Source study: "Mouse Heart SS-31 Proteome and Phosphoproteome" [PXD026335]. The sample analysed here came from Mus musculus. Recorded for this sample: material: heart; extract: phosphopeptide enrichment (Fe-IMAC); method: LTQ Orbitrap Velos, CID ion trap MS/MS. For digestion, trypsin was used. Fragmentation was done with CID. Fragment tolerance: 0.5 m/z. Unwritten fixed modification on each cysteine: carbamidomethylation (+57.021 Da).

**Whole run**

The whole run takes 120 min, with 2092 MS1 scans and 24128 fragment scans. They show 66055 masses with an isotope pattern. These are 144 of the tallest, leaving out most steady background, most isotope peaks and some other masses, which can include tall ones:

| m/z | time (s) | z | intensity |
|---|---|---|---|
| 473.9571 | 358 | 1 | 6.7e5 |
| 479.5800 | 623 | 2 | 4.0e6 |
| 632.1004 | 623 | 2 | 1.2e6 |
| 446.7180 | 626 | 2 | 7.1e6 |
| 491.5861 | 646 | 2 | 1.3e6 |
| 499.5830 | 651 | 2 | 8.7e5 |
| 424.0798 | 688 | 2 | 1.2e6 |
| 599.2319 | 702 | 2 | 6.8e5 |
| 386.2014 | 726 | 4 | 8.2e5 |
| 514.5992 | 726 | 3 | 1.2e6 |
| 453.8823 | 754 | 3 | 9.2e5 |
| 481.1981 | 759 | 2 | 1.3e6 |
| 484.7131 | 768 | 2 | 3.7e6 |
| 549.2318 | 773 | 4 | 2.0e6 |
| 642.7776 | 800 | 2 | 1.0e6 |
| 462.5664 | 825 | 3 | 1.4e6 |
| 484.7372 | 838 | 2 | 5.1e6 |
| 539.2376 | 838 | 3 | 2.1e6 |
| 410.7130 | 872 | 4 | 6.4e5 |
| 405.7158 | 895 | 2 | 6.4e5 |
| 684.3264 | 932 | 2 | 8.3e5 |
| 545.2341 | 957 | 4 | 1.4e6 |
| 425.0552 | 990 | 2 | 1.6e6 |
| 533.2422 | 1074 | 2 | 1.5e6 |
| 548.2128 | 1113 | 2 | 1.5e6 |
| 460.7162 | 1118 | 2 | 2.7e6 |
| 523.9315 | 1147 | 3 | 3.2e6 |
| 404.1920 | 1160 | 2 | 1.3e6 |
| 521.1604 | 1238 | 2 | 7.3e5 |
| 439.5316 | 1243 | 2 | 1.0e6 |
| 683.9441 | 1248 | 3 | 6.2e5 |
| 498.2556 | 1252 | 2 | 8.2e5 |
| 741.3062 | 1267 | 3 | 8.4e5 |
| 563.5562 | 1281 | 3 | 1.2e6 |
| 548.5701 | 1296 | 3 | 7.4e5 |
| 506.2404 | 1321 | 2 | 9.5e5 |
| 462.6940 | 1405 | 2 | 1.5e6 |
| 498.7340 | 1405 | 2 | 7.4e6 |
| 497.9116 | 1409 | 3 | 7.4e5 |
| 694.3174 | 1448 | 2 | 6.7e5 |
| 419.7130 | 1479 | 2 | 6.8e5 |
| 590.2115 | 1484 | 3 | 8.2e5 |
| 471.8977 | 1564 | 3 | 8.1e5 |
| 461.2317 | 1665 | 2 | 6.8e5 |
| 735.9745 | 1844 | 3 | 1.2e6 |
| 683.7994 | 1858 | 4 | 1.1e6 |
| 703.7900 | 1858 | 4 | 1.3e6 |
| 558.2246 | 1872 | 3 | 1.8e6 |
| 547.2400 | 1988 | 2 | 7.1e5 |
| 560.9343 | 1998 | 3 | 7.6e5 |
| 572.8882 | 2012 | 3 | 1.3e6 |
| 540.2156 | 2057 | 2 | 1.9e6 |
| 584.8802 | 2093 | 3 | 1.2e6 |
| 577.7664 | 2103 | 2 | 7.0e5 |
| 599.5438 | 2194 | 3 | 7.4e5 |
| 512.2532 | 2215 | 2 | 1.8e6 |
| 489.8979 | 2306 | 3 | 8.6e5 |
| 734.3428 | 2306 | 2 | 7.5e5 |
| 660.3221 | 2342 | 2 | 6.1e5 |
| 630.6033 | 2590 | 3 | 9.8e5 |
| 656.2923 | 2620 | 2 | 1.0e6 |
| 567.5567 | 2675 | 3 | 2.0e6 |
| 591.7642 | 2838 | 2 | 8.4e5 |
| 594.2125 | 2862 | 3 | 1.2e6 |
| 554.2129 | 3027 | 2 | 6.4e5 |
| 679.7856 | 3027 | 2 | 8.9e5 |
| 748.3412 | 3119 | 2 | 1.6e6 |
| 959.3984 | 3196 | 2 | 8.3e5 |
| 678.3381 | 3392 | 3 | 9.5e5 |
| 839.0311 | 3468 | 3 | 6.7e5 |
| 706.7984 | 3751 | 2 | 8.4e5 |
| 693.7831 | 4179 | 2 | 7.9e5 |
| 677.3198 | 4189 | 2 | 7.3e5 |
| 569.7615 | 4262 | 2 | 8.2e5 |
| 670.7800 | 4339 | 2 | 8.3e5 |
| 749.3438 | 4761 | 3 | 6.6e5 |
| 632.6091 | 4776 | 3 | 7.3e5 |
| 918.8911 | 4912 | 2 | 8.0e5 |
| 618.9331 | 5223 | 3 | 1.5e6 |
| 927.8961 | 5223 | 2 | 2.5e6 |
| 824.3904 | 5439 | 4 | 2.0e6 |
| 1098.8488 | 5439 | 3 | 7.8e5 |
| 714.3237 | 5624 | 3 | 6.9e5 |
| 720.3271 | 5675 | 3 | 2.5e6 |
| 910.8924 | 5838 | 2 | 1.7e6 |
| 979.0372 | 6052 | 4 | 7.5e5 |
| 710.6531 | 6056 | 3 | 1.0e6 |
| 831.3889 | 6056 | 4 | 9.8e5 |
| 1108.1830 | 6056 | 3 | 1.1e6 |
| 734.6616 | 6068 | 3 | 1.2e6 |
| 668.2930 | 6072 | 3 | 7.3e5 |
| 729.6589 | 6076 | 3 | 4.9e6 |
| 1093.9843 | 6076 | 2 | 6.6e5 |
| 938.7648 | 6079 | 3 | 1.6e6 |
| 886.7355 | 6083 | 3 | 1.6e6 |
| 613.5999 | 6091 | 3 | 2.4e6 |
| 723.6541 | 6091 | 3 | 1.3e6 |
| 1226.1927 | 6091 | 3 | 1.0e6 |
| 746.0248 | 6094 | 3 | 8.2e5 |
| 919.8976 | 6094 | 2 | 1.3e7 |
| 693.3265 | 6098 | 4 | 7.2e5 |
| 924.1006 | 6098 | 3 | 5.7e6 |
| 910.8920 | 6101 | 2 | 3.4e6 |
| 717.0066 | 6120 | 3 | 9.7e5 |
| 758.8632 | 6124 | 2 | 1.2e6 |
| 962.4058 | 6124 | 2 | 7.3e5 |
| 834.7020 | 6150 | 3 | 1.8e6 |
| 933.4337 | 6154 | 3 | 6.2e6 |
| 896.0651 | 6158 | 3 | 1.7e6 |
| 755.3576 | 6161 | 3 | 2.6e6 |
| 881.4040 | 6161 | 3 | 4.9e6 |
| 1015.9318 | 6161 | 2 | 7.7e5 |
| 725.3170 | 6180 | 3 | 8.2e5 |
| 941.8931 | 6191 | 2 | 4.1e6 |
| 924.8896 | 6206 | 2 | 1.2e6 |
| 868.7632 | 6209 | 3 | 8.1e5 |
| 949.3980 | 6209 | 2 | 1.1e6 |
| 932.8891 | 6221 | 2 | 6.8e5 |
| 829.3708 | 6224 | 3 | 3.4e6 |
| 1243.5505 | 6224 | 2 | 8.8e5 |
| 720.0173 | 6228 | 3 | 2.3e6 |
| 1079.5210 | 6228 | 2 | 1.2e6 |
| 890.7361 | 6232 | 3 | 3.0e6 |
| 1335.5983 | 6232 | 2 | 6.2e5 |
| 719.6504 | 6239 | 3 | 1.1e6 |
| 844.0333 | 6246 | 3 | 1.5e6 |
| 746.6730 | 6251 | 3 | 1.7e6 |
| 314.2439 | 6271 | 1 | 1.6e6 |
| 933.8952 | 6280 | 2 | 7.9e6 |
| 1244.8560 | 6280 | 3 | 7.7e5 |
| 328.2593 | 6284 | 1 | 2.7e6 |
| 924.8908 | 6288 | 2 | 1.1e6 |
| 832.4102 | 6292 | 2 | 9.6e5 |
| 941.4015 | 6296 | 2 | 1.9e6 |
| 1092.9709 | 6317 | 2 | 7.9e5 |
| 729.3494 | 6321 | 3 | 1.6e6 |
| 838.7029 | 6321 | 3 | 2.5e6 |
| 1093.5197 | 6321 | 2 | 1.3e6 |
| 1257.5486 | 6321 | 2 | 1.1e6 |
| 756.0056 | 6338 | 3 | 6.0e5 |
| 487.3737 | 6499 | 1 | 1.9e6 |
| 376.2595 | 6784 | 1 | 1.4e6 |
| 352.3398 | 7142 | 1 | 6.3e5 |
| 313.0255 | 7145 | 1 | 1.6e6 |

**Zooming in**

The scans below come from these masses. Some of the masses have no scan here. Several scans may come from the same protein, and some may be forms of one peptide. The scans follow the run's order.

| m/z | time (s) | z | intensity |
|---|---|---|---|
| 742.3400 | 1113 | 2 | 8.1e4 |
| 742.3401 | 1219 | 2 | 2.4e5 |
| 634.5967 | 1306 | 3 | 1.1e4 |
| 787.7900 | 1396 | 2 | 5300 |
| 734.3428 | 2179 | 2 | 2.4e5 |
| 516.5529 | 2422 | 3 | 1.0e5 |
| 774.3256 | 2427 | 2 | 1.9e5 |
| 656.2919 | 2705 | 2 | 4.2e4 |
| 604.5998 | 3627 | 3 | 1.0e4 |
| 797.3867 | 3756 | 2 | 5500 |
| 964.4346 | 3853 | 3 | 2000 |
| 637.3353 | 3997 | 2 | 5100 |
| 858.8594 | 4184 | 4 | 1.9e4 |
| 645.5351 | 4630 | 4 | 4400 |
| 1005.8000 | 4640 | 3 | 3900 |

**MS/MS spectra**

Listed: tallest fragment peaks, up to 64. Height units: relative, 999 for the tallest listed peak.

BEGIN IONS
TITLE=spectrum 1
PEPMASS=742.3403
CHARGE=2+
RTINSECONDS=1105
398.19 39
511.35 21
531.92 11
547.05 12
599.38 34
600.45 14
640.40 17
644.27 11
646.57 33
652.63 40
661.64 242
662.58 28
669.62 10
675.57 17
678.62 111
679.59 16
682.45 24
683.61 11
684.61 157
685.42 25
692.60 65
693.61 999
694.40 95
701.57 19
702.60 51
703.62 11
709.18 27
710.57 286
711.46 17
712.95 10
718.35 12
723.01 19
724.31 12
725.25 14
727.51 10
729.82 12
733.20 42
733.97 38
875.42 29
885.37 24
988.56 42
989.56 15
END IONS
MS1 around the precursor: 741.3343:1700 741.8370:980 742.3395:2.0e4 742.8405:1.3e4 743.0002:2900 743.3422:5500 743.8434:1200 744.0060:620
Identified fragments: y5 (599.38), y7 (875.42), y8 (988.56), b7 (885.37), b4-H3PO4 (398.19), b5-H3PO4 (511.35), b6-H3PO4 (640.40), p-H3PO4++ (693.61), y5 13C (600.45), y8 13C (989.56)
Best hit: RAS[Phospho]TIEM[Oxidation]PQQAR, weak / RAST[Phospho]IEM[Oxidation]PQQAR, weak
The site of the modification is ambiguous.
Protein: Phospholamban (Pln, P61014)

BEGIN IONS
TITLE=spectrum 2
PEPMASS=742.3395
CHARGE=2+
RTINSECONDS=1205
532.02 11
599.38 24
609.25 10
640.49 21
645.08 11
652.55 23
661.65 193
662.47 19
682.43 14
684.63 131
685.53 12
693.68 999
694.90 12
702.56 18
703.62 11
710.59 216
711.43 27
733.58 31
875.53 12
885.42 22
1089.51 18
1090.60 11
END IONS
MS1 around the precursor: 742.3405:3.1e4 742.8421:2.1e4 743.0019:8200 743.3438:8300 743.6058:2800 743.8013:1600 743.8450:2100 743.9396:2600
Identified fragments: y5 (599.38), b7 (885.42), b6-H3PO4 (640.49), p-H3PO4++ (693.68), p-H2O++ (733.58)
Best hit: RAS[Phospho]TIEM[Oxidation]PQQAR, moderate / RAST[Phospho]IEM[Oxidation]PQQAR, very weak
The site of the modification is ambiguous.
Protein: Phospholamban (Pln, P61014)

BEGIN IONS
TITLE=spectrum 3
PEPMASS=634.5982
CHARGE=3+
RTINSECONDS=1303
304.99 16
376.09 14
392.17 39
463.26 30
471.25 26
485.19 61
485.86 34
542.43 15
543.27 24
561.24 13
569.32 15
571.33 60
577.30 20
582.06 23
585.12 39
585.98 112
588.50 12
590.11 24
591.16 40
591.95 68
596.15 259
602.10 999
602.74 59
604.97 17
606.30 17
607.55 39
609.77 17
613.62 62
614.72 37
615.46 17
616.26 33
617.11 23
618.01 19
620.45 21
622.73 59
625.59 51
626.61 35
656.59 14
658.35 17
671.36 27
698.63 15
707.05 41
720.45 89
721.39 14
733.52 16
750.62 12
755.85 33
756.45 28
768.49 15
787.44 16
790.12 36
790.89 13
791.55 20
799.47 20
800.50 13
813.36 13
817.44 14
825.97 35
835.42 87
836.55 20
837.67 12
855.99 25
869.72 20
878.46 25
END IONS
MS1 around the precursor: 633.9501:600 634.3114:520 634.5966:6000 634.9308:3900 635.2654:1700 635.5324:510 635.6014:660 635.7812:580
Identified fragments: y4 (392.17), y5 (463.26), y8 (835.42), y11++ (622.73), b5 (543.27), b10++ (591.95), b13++ (755.85), b16++ (878.46), b9-H3PO4++ (485.19), b11-H3PO4++ (607.55), b13-H3PO4++ (707.05), y7 or b12++ (720.45), p-H3PO4+++ (602.10), y8 13C (836.55)
Best hit: AREADDES[Phospho]LDEQASASK, very strong
Protein: Cdc42 effector protein 4 (Cdc42ep4, Q9JM96)

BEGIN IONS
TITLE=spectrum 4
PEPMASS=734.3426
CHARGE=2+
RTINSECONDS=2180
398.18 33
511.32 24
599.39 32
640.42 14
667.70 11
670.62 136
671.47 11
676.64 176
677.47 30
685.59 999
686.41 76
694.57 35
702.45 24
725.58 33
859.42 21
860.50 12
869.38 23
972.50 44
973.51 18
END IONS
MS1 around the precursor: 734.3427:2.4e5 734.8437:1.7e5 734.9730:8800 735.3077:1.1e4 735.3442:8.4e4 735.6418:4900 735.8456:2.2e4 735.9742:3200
Identified fragments: y5 (599.39), y7 (859.42), y8 (972.50), b7 (869.38), b4-H3PO4 (398.18), b5-H3PO4 (511.32), b6-H3PO4 (640.42), p-H3PO4++ (685.59), p-H2O++ (725.58), y7 13C (860.50), y8 13C (973.51)
Best hit: RAS[Phospho]TIEMPQQAR, weak / RAST[Phospho]IEMPQQAR, weak
The site of the modification is ambiguous.
Protein: Phospholamban (Pln, P61014)

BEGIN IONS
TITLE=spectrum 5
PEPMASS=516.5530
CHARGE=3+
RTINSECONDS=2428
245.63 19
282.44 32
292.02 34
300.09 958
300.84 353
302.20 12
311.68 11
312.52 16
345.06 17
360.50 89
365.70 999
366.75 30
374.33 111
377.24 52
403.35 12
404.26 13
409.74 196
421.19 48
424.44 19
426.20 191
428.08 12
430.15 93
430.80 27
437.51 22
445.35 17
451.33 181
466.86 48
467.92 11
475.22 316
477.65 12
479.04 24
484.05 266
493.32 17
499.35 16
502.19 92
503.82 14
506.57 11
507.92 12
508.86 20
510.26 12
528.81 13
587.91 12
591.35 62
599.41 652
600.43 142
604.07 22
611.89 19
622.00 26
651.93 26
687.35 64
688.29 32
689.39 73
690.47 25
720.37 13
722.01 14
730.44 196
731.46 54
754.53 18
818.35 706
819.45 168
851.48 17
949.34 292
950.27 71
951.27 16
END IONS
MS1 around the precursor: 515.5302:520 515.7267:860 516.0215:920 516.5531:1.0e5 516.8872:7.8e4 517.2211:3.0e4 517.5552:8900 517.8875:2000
Identified fragments: y3 (374.33), y4 (502.19), y5 (599.41), y5++ (300.09), y6 (730.44), y6++ (365.70), y7++ (430.15), b5 (689.39), b6 (818.35), b6++ (409.74), b7 (949.34), b7++ (475.22), b3-H2O (377.24), b5-H3PO4 (591.35), b6-H3PO4 (720.37), b7-H3PO4++ (426.20), p-H3PO4+++ (484.05), y5 13C (600.43), b5 13C (690.47), y6 13C (731.46), b6 13C (819.45), b7 13C (950.27)
Best hit: RAS[Phospho]T[Phospho]IEMPQQAR, very strong
Protein: Phospholamban (Pln, P61014)

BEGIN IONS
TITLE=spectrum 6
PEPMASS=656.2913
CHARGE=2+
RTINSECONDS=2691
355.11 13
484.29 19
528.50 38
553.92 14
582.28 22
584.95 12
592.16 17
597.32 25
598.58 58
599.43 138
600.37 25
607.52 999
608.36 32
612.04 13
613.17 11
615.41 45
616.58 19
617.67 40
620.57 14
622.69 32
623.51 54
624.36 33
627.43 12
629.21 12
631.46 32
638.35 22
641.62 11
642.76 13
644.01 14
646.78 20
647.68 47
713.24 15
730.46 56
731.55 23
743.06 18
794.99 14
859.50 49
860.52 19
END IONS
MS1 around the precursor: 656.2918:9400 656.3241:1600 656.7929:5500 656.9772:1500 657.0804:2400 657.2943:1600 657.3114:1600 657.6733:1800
Identified fragments: y5 (599.43), y6 (730.46), y7 (859.50), y9-H3PO4++ (528.50), b6-H3PO4 (615.41), p-H3PO4++ (607.52), y5 13C (600.37), b6-H3PO4 13C (616.58), y6 13C (731.55), y7 13C (860.52)
Best hit: AST[Phospho]IEMPQQAR, weak / AS[Phospho]TIEMPQQAR, weak
The site of the modification is ambiguous.
Protein: Phospholamban (Pln, P61014)

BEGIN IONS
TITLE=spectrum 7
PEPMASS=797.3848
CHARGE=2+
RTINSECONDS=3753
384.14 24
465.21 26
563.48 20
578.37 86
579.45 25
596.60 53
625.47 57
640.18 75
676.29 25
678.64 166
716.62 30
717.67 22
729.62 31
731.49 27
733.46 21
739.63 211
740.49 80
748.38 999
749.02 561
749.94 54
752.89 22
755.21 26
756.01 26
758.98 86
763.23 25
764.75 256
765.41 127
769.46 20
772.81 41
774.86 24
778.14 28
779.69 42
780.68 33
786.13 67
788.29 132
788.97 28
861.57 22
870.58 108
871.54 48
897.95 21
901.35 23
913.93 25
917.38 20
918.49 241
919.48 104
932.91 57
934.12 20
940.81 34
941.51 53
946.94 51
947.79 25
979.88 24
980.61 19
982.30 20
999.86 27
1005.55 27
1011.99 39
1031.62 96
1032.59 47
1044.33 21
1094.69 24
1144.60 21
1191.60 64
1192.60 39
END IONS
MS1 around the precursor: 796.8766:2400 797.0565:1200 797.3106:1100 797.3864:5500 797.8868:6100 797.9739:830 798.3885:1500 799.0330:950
Identified fragments: y9 (861.57), y10 (918.49), y11 (1031.62), y12 (1144.60), y14++ (678.64), b6 (676.29), b7 (733.46), b10 (1005.55), b5-H3PO4 (465.21), b6-H3PO4 (578.37), p-H3PO4++ (748.38), p-H2O++ (788.29), b6-H3PO4 13C (579.45), y10 13C (919.48), y11 13C (1032.59)
Best hit: AS[Phospho]PNLIGNTGANSLGK, strong
Protein: Myocyte-specific enhancer factor 2A (Mef2a, Q60929)

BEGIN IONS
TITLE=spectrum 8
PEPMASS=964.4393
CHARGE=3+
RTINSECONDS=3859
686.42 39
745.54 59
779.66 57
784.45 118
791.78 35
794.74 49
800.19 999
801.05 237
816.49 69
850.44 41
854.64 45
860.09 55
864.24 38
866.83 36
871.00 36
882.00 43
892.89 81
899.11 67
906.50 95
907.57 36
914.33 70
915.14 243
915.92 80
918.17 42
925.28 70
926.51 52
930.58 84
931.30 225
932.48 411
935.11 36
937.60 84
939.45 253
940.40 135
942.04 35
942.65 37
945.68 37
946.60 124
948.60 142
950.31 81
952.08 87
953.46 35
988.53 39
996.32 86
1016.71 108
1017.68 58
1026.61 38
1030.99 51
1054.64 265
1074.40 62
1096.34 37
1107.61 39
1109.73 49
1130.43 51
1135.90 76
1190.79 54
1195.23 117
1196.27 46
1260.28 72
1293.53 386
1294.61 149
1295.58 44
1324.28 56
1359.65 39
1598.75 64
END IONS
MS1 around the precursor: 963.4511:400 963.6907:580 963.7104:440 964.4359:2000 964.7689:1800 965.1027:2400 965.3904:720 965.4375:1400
Identified fragments: y7 (745.54), y8 (816.49), y10 (1016.71), y16 (1598.75), y16++ (800.19), y19++ (948.60), y21++ (1054.64), b6 (784.45), b8 (996.32), b11 (1293.53), b23++ (1195.23), y19-H2O++ (939.45), b6-H3PO4 (686.42), y10 13C (1017.68), b11 13C (1294.61)
Best hit: RSS[Phospho]LMEPDPAEPPSTTVEAANGAEQAR, weak / RS[Phospho]SLMEPDPAEPPSTTVEAANGAEQAR, weak
The site of the modification is ambiguous.
Protein: Smoothelin (Smtn, A0AAQ4VMU7)

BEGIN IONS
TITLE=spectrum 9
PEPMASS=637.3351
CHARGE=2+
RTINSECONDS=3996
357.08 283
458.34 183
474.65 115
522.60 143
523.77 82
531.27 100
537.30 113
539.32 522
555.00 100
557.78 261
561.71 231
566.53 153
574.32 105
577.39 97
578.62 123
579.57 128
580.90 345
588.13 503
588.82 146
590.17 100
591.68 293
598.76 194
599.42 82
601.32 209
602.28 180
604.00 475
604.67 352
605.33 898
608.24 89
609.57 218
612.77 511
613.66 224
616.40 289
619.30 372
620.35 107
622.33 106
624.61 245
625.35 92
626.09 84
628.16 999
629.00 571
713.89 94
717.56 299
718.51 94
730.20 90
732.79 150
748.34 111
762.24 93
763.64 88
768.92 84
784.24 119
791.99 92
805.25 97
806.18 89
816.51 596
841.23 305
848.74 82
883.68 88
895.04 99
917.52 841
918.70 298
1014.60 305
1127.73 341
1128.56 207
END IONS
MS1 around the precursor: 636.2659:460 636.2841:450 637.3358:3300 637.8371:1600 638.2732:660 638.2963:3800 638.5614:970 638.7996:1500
Identified fragments: y6 (717.56), y7 (816.51), y8 (917.52), y11++ (580.90), b5 (458.34), b10 (1014.60), b11 (1127.73), b6-H2O (539.32), p-H2O++ (628.16), y6 13C (718.51), y8 13C (918.70), b11 13C (1128.56)
Best hit: [Acetyl]-ASGVTVNDEVIK, moderate
Protein: Cofilin-2 (Cfl2, P45591), if the peptide is right

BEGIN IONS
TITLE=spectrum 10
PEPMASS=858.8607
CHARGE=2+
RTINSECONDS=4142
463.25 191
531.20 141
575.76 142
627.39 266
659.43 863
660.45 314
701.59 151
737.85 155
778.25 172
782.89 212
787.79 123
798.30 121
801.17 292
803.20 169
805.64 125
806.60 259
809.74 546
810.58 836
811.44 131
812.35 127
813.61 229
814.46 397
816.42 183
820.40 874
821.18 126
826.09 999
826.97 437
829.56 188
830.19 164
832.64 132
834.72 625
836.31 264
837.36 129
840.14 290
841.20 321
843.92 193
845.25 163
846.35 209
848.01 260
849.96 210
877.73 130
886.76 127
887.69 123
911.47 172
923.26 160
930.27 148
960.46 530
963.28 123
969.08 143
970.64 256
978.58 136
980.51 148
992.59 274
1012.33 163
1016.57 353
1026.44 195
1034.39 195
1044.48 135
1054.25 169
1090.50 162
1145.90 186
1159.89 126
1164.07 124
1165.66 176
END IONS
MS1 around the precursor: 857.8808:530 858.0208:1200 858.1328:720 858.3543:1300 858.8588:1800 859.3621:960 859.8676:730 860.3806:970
Identified fragments: y4 (463.25), y6 (659.43), y7 (806.60), y9 (992.59), b8 (911.47), b6-H3PO4 (627.39), b9-H3PO4 (960.46), p-H2O++ (849.96), y6 13C (660.45)
Best hit: VDDDS[Phospho]LGEFPVSNSR, weak
Protein: Zinc finger protein ubi-d4 (Dpf2, Q61103), if the peptide is right

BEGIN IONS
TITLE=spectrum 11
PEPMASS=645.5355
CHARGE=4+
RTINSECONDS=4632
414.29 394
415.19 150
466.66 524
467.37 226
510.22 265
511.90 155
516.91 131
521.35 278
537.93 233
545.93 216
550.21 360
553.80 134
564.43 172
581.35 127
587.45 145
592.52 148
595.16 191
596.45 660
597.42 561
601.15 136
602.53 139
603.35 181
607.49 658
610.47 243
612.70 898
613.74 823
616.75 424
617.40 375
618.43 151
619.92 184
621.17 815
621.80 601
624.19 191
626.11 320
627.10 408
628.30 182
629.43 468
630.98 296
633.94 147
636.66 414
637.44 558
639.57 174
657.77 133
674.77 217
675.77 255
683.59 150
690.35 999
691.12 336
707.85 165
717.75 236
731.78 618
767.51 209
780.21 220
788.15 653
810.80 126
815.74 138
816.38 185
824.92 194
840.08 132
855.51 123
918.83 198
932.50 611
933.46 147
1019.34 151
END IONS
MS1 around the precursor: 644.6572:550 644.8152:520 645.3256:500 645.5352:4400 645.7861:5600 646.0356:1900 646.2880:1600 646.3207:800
Identified fragments: y7 (932.50), y8 (1019.34), y10++ (616.75), y17+++ (690.35), b11++ (674.77), b14+++ (550.21), b4-H3PO4 (414.29), b10-H3PO4++ (545.93), b11-H3PO4++ (626.11), b12++ or b13-H3PO4++ (731.78), p-H3PO4++++ (621.17), b4-H3PO4 13C (415.19), y7 13C (933.46)
Best hit: RSTS[Phospho]PHDVDLCLVSPCEFSHR, moderate / RS[Phospho]TSPHDVDLCLVSPCEFSHR, very weak / RST[Phospho]SPHDVDLCLVSPCEFSHR, very weak
The site of the modification is ambiguous.
Protein: Microtubule-associated protein 1S (Map1s, Q8C052)

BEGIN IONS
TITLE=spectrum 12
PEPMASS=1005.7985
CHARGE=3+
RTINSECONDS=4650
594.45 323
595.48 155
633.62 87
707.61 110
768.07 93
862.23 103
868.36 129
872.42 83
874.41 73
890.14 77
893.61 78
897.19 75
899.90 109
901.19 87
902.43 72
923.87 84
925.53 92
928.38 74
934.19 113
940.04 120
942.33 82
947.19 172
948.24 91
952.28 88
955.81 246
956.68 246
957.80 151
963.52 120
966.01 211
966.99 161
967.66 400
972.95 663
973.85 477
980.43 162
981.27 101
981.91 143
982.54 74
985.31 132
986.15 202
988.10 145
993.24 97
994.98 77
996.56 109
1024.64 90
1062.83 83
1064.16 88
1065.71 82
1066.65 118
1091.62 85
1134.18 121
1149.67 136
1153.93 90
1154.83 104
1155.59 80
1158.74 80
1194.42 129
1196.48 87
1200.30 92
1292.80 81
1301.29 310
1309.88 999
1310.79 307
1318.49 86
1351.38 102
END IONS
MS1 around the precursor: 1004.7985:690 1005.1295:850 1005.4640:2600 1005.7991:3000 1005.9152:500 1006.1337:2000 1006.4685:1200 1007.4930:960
Identified fragments: y5 (594.45), y10 (1194.42), y25++ (1309.88), b22++ (1154.83), b13-H3PO4++ or y11++ (633.62), y16++ or b18-H3PO4++ (862.23), p-H3PO4+++ (972.95), y5 13C (595.48)
Best hit: KST[Phospho]PPSSAIDIDATGLDAEENDIPANHR selected as M+1, very weak / KSTPPSS[Phospho]AIDIDATGLDAEENDIPANHR selected as M+1, very weak / KSTPPS[Phospho]SAIDIDATGLDAEENDIPANHR selected as M+1, very weak / KSTPPSSAIDIDAT[Phospho]GLDAEENDIPANHR selected as M+1, very weak
The site of the modification is ambiguous.
Protein: Voltage-dependent L-type calcium channel subunit beta-2 (Cacnb2, Q8CC27), if the peptide is right

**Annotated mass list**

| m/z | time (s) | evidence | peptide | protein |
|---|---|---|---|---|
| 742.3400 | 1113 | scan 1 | RAS[Phospho]TIEM[Oxidation]PQQAR (site uncertain) | Pln |
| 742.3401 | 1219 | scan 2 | RAS[Phospho]TIEM[Oxidation]PQQAR (site uncertain) | Pln |
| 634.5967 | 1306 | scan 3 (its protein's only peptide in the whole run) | AREADDES[Phospho]LDEQASASK | Cdc42ep4 (rests on one peptide) |
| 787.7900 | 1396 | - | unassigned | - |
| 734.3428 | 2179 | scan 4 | RAS[Phospho]TIEMPQQAR (site uncertain) | Pln |
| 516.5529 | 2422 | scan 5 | RAS[Phospho]T[Phospho]IEMPQQAR | Pln |
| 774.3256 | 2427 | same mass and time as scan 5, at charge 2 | RAS[Phospho]T[Phospho]IEMPQQAR | Pln |
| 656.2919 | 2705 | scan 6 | AST[Phospho]IEMPQQAR (site uncertain) | Pln |
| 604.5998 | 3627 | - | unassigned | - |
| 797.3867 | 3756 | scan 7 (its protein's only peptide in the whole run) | AS[Phospho]PNLIGNTGANSLGK | Mef2a (rests on one peptide) |
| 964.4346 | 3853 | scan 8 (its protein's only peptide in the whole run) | RSS[Phospho]LMEPDPAEPPSTTVEAANGAEQAR (site uncertain) | Smtn (rests on one peptide) |
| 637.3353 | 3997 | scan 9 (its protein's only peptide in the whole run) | [Acetyl]-ASGVTVNDEVIK (uncertain) | Cfl2, if the peptide is right (rests on one peptide) |
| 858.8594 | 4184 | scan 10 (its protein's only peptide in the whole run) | VDDDS[Phospho]LGEFPVSNSR (uncertain) | Dpf2, if the peptide is right (rests on one peptide) |
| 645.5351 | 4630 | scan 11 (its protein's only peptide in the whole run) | RSTS[Phospho]PHDVDLCLVSPCEFSHR (site uncertain) | Map1s (rests on one peptide) |
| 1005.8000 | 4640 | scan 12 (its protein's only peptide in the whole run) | KST[Phospho]PPSSAIDIDATGLDAEENDIPANHR selected as M+1 (only a guess) | Cacnb2, if the peptide is right (rests on one peptide) |

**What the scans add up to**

- Scans 1, 2, 4, 5 and 6: 2 peptides of Phospholamban (Pln, P61014). These scans cover residues 14-25 of its 52 residues.